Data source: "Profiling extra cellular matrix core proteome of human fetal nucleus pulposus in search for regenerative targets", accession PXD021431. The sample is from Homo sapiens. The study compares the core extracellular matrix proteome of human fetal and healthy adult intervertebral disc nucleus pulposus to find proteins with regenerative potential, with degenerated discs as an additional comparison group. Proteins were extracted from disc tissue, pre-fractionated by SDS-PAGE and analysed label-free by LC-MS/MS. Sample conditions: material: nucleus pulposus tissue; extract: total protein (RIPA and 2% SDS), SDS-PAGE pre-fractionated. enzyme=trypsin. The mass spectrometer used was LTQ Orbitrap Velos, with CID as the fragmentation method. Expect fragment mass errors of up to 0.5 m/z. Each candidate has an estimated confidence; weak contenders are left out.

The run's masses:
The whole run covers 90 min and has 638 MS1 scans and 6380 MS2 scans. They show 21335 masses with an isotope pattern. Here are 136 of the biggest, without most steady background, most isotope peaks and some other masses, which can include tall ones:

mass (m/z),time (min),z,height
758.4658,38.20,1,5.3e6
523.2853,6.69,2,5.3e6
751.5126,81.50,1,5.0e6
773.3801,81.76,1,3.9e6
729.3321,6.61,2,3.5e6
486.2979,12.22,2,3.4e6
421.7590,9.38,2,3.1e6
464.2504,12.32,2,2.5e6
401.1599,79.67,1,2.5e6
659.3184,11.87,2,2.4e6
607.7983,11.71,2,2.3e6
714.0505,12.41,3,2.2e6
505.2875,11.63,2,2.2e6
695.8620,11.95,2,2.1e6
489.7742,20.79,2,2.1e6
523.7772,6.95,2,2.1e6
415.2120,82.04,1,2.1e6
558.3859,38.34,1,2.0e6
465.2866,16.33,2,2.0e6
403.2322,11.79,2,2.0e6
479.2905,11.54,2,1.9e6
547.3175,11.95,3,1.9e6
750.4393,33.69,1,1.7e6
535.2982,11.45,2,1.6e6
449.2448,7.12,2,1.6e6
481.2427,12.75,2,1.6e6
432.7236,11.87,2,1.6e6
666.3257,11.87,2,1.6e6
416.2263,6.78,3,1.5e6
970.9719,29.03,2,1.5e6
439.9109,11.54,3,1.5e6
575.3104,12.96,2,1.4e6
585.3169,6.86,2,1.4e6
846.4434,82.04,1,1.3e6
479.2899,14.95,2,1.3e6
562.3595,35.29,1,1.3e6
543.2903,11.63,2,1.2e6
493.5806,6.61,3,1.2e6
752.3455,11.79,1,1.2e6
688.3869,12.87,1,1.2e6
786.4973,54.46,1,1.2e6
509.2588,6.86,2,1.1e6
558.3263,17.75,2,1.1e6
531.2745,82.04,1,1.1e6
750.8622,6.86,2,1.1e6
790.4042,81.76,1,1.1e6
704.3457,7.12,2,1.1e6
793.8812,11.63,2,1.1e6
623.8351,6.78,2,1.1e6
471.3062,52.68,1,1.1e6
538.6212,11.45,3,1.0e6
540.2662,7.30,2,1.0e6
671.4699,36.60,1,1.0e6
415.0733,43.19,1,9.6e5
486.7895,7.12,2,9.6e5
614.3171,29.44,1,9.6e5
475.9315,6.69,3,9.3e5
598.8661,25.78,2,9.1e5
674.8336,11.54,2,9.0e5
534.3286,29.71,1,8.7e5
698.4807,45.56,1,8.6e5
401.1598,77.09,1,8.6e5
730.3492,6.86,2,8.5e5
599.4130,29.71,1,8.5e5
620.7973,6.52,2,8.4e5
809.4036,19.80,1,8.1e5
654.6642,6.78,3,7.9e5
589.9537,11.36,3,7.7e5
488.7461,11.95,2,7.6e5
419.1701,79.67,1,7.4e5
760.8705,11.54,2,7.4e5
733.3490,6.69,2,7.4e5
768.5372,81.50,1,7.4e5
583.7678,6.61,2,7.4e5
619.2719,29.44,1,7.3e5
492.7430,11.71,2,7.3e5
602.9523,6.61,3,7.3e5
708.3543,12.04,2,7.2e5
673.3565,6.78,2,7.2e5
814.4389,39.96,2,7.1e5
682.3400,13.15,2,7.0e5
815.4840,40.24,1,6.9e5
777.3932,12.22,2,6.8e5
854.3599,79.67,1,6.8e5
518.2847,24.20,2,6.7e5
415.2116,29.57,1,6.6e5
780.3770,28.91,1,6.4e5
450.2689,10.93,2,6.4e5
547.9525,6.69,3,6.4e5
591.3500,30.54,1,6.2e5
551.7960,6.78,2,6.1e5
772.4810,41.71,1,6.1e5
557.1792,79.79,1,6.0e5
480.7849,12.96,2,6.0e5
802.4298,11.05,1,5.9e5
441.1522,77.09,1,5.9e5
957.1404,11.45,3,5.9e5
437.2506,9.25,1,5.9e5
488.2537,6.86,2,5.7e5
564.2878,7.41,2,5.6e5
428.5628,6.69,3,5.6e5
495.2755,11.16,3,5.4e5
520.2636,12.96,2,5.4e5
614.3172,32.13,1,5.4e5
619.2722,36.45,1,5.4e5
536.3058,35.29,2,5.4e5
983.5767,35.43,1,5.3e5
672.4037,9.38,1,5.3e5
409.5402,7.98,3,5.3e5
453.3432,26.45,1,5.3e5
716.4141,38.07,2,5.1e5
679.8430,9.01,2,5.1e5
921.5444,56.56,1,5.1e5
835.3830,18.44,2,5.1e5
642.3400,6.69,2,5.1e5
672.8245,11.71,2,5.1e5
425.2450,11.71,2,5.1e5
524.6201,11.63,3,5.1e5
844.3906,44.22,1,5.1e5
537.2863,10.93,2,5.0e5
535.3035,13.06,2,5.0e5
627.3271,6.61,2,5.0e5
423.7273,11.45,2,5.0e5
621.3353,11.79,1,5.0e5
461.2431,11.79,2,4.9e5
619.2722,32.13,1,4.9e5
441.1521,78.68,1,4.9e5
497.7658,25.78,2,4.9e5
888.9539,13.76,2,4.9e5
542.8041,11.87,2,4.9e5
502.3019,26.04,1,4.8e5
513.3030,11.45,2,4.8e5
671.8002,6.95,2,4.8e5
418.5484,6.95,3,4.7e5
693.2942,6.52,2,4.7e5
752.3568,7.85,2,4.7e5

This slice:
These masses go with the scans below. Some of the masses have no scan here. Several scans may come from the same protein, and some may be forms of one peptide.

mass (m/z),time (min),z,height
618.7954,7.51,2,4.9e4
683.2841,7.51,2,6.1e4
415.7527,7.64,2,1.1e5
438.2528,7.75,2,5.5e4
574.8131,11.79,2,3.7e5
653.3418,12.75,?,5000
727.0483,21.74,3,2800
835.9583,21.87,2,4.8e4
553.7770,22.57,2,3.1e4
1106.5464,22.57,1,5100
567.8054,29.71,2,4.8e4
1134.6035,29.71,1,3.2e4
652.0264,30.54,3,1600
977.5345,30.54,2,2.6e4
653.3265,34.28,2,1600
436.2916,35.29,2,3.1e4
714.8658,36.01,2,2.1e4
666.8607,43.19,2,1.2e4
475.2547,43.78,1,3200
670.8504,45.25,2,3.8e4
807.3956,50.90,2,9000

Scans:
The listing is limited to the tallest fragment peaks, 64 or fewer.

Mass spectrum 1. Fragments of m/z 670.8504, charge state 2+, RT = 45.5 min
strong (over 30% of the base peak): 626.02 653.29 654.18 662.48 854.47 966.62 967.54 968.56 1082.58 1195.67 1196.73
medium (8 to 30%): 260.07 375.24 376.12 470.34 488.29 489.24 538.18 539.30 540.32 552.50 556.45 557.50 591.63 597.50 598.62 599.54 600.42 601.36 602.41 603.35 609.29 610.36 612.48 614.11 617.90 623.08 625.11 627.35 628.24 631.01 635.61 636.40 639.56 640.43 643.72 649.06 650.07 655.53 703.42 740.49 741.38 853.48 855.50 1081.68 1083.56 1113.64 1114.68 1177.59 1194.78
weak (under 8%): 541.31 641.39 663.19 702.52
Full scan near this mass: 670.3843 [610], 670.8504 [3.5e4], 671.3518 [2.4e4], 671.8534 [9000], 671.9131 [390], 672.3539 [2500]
Assignments: 260.07 = y2, 375.24 = y3, 488.29 = y4, 601.36 = y5, 702.52 = y6, 538.18 = b5, 740.49 = b7, 853.48 = b8, 966.62 = b9, 1081.68 = b10, 1194.78 = b11, 470.34 = y4-H2O
Proposed sequence: DLPPDTTLLDLQ (confidence 0.90)
Source protein: Decorin (DCN, P07585)

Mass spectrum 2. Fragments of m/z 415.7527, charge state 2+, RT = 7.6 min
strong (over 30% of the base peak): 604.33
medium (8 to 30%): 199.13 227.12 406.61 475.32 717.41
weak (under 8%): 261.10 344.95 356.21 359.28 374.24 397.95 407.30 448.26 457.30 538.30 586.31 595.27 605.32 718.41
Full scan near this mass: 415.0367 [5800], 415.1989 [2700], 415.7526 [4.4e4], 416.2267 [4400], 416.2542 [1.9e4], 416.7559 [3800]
Assignments: 261.10 = y3, 475.32 = y5, 604.33 = y6, 717.41 = y7, 227.12 = b2, 356.21 = b3, 586.31 = y6-H2O, 199.13 = a2, 406.61 = precursor-H2O^2, 605.32 = y6+i, 718.41 = y7+i
Proposed sequence: ILETIGGK (confidence 0.99)
Source protein: Periostin (POSTN, Q15063)

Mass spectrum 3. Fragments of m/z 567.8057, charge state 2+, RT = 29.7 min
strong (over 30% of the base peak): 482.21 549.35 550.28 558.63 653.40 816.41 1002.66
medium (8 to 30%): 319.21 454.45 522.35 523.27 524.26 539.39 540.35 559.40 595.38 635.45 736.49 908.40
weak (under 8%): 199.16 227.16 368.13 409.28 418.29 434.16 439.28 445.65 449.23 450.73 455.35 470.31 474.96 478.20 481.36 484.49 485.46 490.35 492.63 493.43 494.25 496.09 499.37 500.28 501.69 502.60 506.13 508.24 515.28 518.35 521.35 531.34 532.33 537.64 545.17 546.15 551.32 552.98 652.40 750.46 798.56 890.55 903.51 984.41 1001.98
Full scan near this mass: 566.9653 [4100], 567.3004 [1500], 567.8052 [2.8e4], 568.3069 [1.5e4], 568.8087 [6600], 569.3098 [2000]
Assignments: 319.21 = y3, 482.21 = y4, 595.38 = y5, 908.40 = y8, 227.16 = b2, 439.28 = b4, 540.35 = b5, 653.40 = b6, 816.41 = b7, 903.51 = b8, 1002.66 = b9, 890.55 = y8-H2O, 522.35 = b5-H2O, 523.27 = b5-NH3, 635.45 = b6-H2O, 798.56 = b7-H2O, 199.16 = a2, 558.63 = precursor-H2O^2
Proposed sequence: LIPDTLYSVN (confidence 0.99)
Source protein: Collagen alpha-1(XII) chain (COL12A1, Q99715)

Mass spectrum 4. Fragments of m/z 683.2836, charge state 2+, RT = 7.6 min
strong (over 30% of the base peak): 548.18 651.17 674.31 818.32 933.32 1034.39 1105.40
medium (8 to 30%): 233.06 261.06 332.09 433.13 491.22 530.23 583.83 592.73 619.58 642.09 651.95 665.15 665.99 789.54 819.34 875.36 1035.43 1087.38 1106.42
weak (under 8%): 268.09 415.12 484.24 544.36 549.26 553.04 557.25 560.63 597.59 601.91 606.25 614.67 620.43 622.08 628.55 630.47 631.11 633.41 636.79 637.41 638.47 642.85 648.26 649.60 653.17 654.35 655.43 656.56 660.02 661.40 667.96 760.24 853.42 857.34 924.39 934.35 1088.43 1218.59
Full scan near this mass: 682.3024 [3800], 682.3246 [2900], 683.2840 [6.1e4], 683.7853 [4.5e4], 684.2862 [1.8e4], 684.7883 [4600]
Assignments: 491.22 = y4, 606.25 = y5, 818.32 = y7, 933.32 = y8, 1034.39 = y9, 1105.40 = y10, 1218.59 = y11, 261.06 = b2, 332.09 = b3, 433.13 = b4, 548.18 = b5, 760.24 = b7, 875.36 = b8, 592.73 = b11^2, 1087.38 = y10-H2O, 415.12 = b4-H2O, 530.23 = b5-H2O, 857.34 = b8-H2O, 583.83 = b11-H2O^2, 233.06 = a2, 674.31 = precursor-H2O^2, 549.26 = b5+i, 819.34 = y7+i, 934.35 = y8+i, 1035.43 = y9+i, 1088.43 = y10-H2O+i, 1106.42 = y10+i
Proposed sequence: M(ox)IATDPDDTHAY (confidence 0.99)
Source protein: Collagen alpha-1(XII) chain (COL12A1, Q99715)

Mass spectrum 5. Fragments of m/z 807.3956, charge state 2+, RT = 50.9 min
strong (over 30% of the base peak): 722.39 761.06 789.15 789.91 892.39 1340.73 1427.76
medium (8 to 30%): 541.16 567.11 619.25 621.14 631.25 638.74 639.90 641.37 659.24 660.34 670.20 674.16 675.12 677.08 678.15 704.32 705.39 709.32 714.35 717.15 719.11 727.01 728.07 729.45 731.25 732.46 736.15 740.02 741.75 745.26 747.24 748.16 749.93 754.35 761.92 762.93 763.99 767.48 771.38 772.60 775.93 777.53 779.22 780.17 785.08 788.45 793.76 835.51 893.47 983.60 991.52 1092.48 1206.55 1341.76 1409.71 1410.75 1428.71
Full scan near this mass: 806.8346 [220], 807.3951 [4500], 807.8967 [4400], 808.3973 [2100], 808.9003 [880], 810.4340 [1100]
Assignments: 631.25 = y6, 835.51 = y8, 892.39 = y9, 991.52 = y10, 1092.48 = y11, 1206.55 = y12, 722.39 = b6, 779.22 = b7, 983.60 = b9, 1340.73 = b12, 1427.76 = b13, 704.32 = b6-H2O, 705.39 = b6-NH3, 1409.71 = b13-H2O, 780.17 = b7+i, 893.47 = y9+i, 1341.76 = b12+i, 1410.75 = b13-H2O+i, 1428.71 = b13+i
Proposed sequence: FIFNTVGGFDEISPA (confidence 0.99)
Source protein: Collagen alpha-1(XII) chain (COL12A1, Q99715)

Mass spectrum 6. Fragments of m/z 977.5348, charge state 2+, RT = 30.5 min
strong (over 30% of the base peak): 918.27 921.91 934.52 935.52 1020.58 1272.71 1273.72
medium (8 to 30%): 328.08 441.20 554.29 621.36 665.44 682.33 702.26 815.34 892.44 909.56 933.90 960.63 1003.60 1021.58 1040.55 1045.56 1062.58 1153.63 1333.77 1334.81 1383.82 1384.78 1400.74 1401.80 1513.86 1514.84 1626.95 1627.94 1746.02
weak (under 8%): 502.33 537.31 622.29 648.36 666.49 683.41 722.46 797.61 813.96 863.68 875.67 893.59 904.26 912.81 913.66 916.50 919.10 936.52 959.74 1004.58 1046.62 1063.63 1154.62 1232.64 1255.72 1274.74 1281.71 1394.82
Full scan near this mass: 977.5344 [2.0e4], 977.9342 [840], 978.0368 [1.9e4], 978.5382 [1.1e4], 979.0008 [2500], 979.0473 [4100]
Assignments: 621.36 = y5, 722.46 = y6, 934.52 = y8, 1062.58 = y9, 1272.71 = y11, 1400.74 = y12, 1513.86 = y13, 1626.95 = y14, 813.96 = y14^2, 863.68 = y15^2, 328.08 = b3, 441.20 = b4, 554.29 = b5, 682.33 = b6, 892.44 = b8, 1020.58 = b9, 1232.64 = b11, 1333.77 = b12, 918.27 = b16^2, 916.50 = y8-H2O, 1045.56 = y9-NH3, 1255.72 = y11-NH3, 1383.82 = y12-NH3, 537.31 = b5-NH3, 665.44 = b6-NH3, 1003.60 = b9-NH3, 622.29 = y5+i, 666.49 = b6-NH3+i, 683.41 = b6+i, 893.59 = b8+i, 935.52 = y8+i, 1004.58 = b9-NH3+i, 1021.58 = b9+i, 1046.62 = y9-NH3+i, 1063.63 = y9+i, 1273.72 = y11+i, 1334.81 = b12+i, 1384.78 = y12-NH3+i, 1401.80 = y12+i, 1514.84 = y13+i, 1627.94 = y14+i
Proposed sequence: NNVILQPLQPDTPYKIT (confidence 0.99)
Source protein: Collagen alpha-1(XII) chain (COL12A1, Q99715)

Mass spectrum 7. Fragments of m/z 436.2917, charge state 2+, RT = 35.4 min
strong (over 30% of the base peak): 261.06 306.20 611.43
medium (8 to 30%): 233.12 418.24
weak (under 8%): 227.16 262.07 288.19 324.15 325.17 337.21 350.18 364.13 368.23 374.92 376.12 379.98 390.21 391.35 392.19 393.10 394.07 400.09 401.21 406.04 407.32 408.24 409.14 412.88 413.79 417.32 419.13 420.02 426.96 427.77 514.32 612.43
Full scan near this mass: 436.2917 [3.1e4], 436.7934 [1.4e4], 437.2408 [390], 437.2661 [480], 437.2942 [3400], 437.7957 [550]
Assignments: 401.21 = y3, 611.43 = y5, 306.20 = y5^2, 261.06 = b2, 233.12 = a2, 612.43 = y5+i
Proposed sequence: FLPLLLR (confidence 0.60) or LFPLLLR (confidence 0.05)
The fragments do not clearly separate these candidates.

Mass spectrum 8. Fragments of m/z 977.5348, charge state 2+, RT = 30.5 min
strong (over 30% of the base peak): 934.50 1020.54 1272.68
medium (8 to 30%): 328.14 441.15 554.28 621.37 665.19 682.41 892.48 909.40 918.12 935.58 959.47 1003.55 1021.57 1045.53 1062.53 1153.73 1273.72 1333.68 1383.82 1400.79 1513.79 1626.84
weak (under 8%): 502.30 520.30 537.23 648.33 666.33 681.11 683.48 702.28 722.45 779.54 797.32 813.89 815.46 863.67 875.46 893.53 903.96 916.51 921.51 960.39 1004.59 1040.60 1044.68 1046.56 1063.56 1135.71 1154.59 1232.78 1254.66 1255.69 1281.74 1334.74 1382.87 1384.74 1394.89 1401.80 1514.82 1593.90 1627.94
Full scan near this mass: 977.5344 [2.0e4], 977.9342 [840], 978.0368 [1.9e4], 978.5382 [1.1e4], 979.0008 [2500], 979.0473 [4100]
The same precursor as scan 6 and at about the same time. The peaks in common include scan 6's y8, y9, y11, y12, y13, y14, y14^2 and y15^2.
Assignments: 621.37 = y5, 722.45 = y6, 934.50 = y8, 1062.53 = y9, 1272.68 = y11, 1400.79 = y12, 1513.79 = y13, 1626.84 = y14, 813.89 = y14^2, 863.67 = y15^2, 328.14 = b3, 441.15 = b4, 554.28 = b5, 682.41 = b6, 779.54 = b7, 892.48 = b8, 1020.54 = b9, 1232.78 = b11, 1333.68 = b12, 1593.90 = b14, 918.12 = b16^2, 916.51 = y8-H2O, 1045.53 = y9-NH3, 1254.66 = y11-H2O, 1255.69 = y11-NH3, 537.23 = b5-NH3, 875.46 = b8-NH3, 1003.55 = b9-NH3, 683.48 = b6+i, 893.53 = b8+i, 935.58 = y8+i, 1004.59 = b9-NH3+i, 1021.57 = b9+i, 1046.56 = y9-NH3+i, 1063.56 = y9+i, 1273.72 = y11+i, 1334.74 = b12+i, 1401.80 = y12+i, 1514.82 = y13+i, 1627.94 = y14+i
Proposed sequence: NNVILQPLQPDTPYKIT (confidence 0.99)
Source protein: Collagen alpha-1(XII) chain (COL12A1, Q99715)

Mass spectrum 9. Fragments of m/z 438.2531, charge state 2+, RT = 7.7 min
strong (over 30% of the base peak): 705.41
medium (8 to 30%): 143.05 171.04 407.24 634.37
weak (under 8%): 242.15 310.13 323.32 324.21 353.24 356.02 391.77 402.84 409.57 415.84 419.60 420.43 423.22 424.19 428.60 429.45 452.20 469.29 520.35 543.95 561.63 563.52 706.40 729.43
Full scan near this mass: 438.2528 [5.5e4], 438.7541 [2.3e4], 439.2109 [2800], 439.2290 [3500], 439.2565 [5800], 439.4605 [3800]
Assignments: 407.24 = y3, 520.35 = y4, 634.37 = y5, 705.41 = y6, 402.84 = y7^2, 171.04 = b2, 469.29 = b5, 729.43 = b7, 452.20 = b5-NH3, 143.05 = a2, 429.45 = precursor-H2O^2, 706.40 = y6+i
Proposed sequence: AVANLPYK (confidence 0.99)
Source protein: Collagen alpha-1(XII) chain (COL12A1, Q99715)

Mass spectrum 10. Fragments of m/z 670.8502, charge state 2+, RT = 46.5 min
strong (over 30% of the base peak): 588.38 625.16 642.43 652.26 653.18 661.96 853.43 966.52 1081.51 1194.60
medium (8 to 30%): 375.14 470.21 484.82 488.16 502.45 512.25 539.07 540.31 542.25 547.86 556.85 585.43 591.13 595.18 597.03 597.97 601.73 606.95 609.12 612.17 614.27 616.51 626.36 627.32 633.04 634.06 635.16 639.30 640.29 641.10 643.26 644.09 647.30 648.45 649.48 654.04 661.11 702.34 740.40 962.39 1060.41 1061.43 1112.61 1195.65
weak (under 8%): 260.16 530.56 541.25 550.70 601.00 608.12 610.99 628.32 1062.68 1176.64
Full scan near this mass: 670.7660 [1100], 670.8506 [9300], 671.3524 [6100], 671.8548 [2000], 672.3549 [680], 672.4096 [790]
Same precursor as scan 1. Shared peaks include that scan's b8, b9, b10, b11, y2, y3, y4 and y6.
Assignments: 260.16 = y2, 375.14 = y3, 488.16 = y4, 702.34 = y6, 1112.61 = y10, 639.30 = b6, 740.40 = b7, 853.43 = b8, 966.52 = b9, 1081.51 = b10, 1194.60 = b11, 470.21 = y4-H2O, 1176.64 = b11-H2O, 661.96 = precursor-H2O^2, 640.29 = b6+i, 1195.65 = b11+i
Proposed sequence: DLPPDTTLLDLQ (confidence 0.99)
Source protein: Decorin (DCN, P07585)

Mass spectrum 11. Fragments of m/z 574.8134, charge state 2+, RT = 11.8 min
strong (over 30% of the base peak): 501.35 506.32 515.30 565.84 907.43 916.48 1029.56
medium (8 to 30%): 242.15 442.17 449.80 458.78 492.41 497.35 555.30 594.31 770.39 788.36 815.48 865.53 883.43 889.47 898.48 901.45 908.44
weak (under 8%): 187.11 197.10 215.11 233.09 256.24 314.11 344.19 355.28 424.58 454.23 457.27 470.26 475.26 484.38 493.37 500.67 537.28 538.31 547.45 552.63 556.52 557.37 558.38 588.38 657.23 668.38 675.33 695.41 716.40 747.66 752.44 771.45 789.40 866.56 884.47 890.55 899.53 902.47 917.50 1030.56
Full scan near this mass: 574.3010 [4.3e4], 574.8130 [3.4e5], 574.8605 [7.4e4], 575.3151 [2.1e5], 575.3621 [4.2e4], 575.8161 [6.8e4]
Assignments: 233.09 = y2, 497.35 = y4, 594.31 = y5, 695.41 = y6, 907.43 = y8, 242.15 = b2, 454.23 = b4, 555.30 = b5, 815.48 = b7, 916.48 = b8, 458.78 = b8^2, 1029.56 = b9, 515.30 = b9^2, 215.11 = y2-H2O, 889.47 = y8-H2O, 537.28 = b5-H2O, 898.48 = b8-H2O, 565.84 = precursor-H2O^2, 890.55 = y8-H2O+i, 908.44 = y8+i, 917.50 = b8+i, 1030.56 = b9+i
Proposed sequence: LKPDTPYTIT (confidence 0.99)
Source protein: Collagen alpha-1(XII) chain (COL12A1, Q99715)

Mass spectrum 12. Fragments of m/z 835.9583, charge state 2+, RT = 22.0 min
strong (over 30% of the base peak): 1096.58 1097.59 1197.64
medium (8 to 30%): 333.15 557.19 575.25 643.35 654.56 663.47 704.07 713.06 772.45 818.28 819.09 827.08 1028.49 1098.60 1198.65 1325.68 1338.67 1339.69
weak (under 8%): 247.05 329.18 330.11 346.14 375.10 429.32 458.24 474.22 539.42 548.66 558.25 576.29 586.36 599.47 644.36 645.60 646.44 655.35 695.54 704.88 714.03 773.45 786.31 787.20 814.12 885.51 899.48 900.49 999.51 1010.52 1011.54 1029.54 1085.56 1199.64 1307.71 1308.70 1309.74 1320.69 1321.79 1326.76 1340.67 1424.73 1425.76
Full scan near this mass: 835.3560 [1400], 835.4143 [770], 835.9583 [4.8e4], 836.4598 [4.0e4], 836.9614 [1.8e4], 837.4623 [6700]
Assignments: 333.15 = y3, 586.36 = y6, 643.35 = y7, 772.45 = y8, 885.51 = y9, 999.51 = y10, 1096.58 = y11, 1197.64 = y12, 599.47 = y12^2, 1325.68 = y13, 663.47 = y13^2, 1424.73 = y14, 713.06 = y14^2, 247.05 = b2, 346.14 = b3, 474.22 = b4, 575.25 = b5, 899.48 = b8, 1028.49 = b9, 1085.56 = b10, 1338.67 = b13, 1425.76 = b14, 1307.71 = y13-H2O, 1308.70 = y13-NH3, 654.56 = y13-H2O^2, 704.07 = y14-H2O^2, 329.18 = b3-NH3, 557.19 = b5-H2O, 1010.52 = b9-H2O, 1320.69 = b13-H2O, 827.08 = precursor-H2O^2, 576.29 = b5+i, 773.45 = y8+i, 900.49 = b8+i, 1029.54 = b9+i, 1097.59 = y11+i, 1198.65 = y12+i, 1309.74 = y13-NH3+i, 1326.76 = y13+i, 1339.69 = b13+i
Proposed sequence: VFVQTPNLEGPGVSVK (confidence 0.99)
Source protein: Collagen alpha-1(XII) chain (COL12A1, Q99715)

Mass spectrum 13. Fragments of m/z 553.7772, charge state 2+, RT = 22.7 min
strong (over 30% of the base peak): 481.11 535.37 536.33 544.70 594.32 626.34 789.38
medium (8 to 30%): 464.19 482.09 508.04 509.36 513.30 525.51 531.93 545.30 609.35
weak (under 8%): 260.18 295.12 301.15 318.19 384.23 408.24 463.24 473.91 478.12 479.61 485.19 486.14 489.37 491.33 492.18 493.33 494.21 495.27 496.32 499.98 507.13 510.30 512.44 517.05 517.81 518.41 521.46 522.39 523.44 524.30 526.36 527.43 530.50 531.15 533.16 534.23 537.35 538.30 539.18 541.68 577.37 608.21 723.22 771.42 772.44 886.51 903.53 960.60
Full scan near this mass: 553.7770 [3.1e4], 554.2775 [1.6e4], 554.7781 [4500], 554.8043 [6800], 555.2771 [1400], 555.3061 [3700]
Assignments: 318.19 = y3, 481.11 = y4, 594.32 = y5, 384.23 = b4, 513.30 = b5, 626.34 = b6, 789.38 = b7, 903.53 = b8, 960.60 = b9, 301.15 = y3-NH3, 463.24 = y4-H2O, 464.19 = y4-NH3, 495.27 = b5-H2O, 496.32 = b5-NH3, 609.35 = b6-NH3, 771.42 = b7-H2O, 772.44 = b7-NH3, 886.51 = b8-NH3, 544.70 = precursor-H2O^2, 482.09 = y4+i
Proposed sequence: VGLNELYNGQ (confidence 0.99)
Source protein: Periostin (POSTN, Q15063)

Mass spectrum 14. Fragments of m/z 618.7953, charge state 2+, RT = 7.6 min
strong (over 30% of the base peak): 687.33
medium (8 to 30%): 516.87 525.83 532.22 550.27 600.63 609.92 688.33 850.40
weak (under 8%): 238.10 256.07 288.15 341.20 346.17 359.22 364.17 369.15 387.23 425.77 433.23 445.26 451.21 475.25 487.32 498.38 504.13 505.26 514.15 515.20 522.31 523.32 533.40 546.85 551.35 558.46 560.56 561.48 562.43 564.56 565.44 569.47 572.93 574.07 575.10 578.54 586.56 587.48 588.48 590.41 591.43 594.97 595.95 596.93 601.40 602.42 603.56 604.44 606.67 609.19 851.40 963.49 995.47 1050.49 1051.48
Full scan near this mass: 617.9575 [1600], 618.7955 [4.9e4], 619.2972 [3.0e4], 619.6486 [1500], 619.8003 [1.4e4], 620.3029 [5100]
Assignments: 475.25 = y5, 590.41 = y6, 687.33 = y7, 850.40 = y8, 425.77 = y8^2, 963.49 = y9, 1050.49 = y10, 525.83 = y10^2, 569.47 = y11^2, 387.23 = b4, 550.27 = b5, 516.87 = y10-H2O^2, 256.07 = b3-H2O, 369.15 = b4-H2O, 532.22 = b5-H2O, 522.31 = a5, 609.92 = precursor-H2O^2, 533.40 = b5-H2O+i, 551.35 = b5+i, 688.33 = y7+i, 851.40 = y8+i, 1051.48 = y10+i
Proposed sequence: VSSLYPDGEGGR (confidence 0.99)
Source protein: Collagen alpha-1(XII) chain (COL12A1, Q99715)

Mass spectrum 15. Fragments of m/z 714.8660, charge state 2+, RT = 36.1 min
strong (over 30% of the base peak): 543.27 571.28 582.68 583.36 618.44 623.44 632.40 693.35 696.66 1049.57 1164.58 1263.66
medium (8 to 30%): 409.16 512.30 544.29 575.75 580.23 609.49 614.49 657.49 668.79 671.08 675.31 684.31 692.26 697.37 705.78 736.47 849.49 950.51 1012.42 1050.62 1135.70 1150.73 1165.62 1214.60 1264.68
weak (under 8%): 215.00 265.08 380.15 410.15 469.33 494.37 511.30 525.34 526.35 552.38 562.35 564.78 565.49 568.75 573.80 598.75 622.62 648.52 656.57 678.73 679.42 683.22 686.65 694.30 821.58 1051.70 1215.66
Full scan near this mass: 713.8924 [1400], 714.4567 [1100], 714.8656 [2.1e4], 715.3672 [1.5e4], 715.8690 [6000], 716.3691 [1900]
Assignments: 265.08 = y2, 380.15 = y3, 736.47 = y6, 849.49 = y7, 1012.42 = y8, 1214.60 = y10, 215.00 = b2, 580.23 = b5, 693.35 = b6, 821.58 = b7, 950.51 = b8, 1049.57 = b9, 525.34 = b9^2, 1164.58 = b10, 1263.66 = b11, 632.40 = b11^2, 562.35 = b5-H2O, 675.31 = b6-H2O, 552.38 = a5, 705.78 = precursor-H2O^2, 694.30 = b6+i, 1050.62 = b9+i, 1165.62 = b10+i, 1215.66 = y10+i, 1264.68 = b11+i
Proposed sequence: LTSDYLKEVDVF (confidence 0.99)
Source protein: Hyaluronan and proteoglycan link protein 1 (HAPLN1, P10915)

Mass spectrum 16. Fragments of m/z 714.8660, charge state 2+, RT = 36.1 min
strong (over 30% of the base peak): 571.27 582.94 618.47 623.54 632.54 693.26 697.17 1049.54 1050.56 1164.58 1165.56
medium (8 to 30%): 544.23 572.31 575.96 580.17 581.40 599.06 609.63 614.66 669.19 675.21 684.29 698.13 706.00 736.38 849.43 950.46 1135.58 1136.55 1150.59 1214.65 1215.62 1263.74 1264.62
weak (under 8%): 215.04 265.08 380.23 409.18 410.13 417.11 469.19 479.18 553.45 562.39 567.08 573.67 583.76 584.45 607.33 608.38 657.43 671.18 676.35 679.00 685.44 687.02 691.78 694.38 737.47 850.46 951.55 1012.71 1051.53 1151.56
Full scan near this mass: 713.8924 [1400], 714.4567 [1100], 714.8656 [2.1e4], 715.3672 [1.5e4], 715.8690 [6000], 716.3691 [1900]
The same precursor as scan 15 and at about the same time. The peaks in common include scan 15's b10, b11, b11^2, y2, y3, y6, y7 and y10.
Assignments: 265.08 = y2, 380.23 = y3, 479.18 = y4, 608.38 = y5, 736.38 = y6, 849.43 = y7, 1214.65 = y10, 215.04 = b2, 417.11 = b4, 580.17 = b5, 693.26 = b6, 950.46 = b8, 1049.54 = b9, 1164.58 = b10, 582.94 = b10^2, 1263.74 = b11, 632.54 = b11^2, 562.39 = b5-H2O, 706.00 = precursor-H2O^2, 694.38 = b6+i, 737.47 = y6+i, 850.46 = y7+i, 951.55 = b8+i, 1050.56 = b9+i, 1165.56 = b10+i, 1215.62 = y10+i, 1264.62 = b11+i
Proposed sequence: LTSDYLKEVDVF (confidence 0.99)
Source protein: Hyaluronan and proteoglycan link protein 1 (HAPLN1, P10915)

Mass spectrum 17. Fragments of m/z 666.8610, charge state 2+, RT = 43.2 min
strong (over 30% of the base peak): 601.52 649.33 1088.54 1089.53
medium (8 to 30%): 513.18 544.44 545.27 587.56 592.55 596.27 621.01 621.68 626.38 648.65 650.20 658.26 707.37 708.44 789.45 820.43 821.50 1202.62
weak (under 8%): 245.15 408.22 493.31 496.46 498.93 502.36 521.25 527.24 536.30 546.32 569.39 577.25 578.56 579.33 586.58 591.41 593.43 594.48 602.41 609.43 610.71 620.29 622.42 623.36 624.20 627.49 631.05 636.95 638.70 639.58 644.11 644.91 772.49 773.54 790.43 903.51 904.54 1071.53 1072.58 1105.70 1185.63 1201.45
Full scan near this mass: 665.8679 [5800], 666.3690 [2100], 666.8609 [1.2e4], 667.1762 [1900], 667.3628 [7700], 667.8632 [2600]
Compared with scan 13, this peptide measures about 226.17 Da heavier. Shared peaks include that scan's b5, b6, b7 and b8. Moved by the same mass: that scan's y3 to 544.44 (y5 here), y4 to 707.37 (y6 here), y5 to 820.43 (y7 here).
Assignments: 245.15 = y2, 544.44 = y5, 707.37 = y6, 820.43 = y7, 513.18 = b5, 626.38 = b6, 789.45 = b7, 903.51 = b8, 1088.54 = b10, 527.24 = y5-NH3, 772.49 = b7-NH3, 1071.53 = b10-NH3, 627.49 = b6+i, 773.54 = b7-NH3+i, 790.43 = b7+i, 821.50 = y7+i
Proposed sequence: VGLNELYNGQIL (confidence 0.99)
Source protein: Periostin (POSTN, Q15063)

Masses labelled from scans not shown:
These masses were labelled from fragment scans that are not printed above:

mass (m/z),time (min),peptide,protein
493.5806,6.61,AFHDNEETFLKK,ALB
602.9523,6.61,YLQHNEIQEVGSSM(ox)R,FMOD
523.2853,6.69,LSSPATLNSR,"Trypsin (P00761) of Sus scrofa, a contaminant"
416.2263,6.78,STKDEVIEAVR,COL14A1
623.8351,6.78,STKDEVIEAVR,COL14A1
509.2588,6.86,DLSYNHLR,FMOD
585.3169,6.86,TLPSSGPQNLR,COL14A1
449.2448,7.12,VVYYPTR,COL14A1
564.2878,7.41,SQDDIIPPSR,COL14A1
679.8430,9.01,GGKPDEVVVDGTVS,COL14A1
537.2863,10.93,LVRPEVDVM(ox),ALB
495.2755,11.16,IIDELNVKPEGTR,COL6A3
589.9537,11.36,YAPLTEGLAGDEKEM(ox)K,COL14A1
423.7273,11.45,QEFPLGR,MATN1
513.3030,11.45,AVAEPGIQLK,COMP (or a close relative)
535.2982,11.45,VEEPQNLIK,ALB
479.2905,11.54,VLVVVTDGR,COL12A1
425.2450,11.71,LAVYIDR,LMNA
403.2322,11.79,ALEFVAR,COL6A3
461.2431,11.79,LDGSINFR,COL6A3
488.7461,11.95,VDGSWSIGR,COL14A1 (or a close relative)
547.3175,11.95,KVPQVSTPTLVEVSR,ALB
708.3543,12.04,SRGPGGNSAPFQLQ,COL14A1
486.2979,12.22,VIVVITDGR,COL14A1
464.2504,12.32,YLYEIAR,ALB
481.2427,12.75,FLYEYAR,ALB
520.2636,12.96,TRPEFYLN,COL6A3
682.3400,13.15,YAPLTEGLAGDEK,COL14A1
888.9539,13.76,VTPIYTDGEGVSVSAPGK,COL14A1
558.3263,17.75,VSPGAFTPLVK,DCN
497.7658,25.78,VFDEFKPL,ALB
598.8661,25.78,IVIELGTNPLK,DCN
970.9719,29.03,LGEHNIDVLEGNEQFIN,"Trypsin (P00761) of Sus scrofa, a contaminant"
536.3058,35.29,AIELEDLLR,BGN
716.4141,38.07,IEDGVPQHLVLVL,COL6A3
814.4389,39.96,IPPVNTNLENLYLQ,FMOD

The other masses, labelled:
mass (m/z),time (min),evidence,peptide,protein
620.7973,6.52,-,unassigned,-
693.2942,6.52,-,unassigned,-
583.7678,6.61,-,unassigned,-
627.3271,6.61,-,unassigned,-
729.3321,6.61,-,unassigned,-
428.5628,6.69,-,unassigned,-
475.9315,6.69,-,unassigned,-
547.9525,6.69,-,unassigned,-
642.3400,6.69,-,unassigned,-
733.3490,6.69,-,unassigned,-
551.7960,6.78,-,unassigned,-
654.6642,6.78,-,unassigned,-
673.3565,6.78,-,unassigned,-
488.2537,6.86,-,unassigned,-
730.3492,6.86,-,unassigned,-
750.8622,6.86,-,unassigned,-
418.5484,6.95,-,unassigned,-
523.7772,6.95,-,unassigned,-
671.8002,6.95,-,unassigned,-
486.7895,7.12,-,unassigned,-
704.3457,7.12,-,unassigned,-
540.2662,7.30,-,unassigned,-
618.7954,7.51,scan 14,VSSLYPDGEGGR,COL12A1
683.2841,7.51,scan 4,M(ox)IATDPDDTHAY,COL12A1
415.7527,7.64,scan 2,ILETIGGK,POSTN
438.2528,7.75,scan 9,AVANLPYK,COL12A1
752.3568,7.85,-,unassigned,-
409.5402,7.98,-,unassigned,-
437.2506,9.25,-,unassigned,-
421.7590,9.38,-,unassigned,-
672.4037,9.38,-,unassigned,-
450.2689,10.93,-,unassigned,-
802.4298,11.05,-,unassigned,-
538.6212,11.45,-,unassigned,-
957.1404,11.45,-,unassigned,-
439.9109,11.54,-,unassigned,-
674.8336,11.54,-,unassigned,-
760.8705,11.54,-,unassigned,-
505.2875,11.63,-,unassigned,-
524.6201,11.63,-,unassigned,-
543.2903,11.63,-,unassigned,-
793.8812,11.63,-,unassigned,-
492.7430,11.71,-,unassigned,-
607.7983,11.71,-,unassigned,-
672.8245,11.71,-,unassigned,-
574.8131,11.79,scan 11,LKPDTPYTIT,COL12A1
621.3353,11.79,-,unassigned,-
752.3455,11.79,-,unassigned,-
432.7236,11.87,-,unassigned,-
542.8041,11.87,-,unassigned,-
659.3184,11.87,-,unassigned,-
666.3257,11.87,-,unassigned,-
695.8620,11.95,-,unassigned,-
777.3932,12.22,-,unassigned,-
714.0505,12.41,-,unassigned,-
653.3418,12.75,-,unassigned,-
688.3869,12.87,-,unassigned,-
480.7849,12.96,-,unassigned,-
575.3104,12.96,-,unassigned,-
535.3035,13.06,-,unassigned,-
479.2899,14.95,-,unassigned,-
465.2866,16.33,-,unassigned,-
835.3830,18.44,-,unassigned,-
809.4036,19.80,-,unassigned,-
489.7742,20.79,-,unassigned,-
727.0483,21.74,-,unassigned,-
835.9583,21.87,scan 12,VFVQTPNLEGPGVSVK,COL12A1
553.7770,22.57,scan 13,VGLNELYNGQ,POSTN
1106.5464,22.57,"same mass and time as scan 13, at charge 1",VGLNELYNGQ,POSTN
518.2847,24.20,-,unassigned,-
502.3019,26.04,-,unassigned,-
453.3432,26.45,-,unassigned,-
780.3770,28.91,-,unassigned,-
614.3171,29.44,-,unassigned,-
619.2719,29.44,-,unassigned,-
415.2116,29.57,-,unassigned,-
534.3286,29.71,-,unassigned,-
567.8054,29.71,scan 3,LIPDTLYSVN,COL12A1
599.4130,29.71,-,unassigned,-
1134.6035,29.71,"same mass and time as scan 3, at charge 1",LIPDTLYSVN,COL12A1
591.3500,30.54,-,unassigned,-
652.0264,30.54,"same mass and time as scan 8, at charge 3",NNVILQPLQPDTPYKIT,COL12A1
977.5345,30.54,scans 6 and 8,NNVILQPLQPDTPYKIT,COL12A1
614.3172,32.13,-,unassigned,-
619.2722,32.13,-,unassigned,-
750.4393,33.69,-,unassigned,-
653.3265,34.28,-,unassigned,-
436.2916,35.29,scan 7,FLPLLLR (uncertain),-
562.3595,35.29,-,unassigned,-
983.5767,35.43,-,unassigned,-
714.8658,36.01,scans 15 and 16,LTSDYLKEVDVF,HAPLN1
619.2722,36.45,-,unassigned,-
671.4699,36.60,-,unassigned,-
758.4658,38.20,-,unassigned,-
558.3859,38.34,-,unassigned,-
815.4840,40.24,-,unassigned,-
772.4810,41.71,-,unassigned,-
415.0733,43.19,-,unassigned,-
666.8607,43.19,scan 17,VGLNELYNGQIL,POSTN
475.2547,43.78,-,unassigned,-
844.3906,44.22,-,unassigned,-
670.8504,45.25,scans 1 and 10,DLPPDTTLLDLQ,DCN
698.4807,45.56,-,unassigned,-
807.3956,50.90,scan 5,FIFNTVGGFDEISPA,COL12A1
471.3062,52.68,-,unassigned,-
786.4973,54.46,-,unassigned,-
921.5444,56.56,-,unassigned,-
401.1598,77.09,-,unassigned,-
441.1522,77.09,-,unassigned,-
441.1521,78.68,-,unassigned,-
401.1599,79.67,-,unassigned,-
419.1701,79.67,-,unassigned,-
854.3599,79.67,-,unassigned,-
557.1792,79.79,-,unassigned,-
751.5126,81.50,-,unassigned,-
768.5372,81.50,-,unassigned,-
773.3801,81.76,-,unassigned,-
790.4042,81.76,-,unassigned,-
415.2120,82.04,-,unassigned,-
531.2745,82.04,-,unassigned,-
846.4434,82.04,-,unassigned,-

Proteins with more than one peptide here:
- Scans 2, 13 and 17: 3 peptides of Periostin (POSTN, Q15063). These scans cover residues 438-455 of its 836 residues.
- Scans 3, 4, 5, 6, 8, 9, 11, 12 and 14: 8 peptides of Collagen alpha-1(XII) chain (COL12A1, Q99715). These scans cover residues 1265-1272, 1345-1356, 1813-1834, 1994-2003, 2078-2094, 2272-2287 and 2345-2359 of its 3063 residues.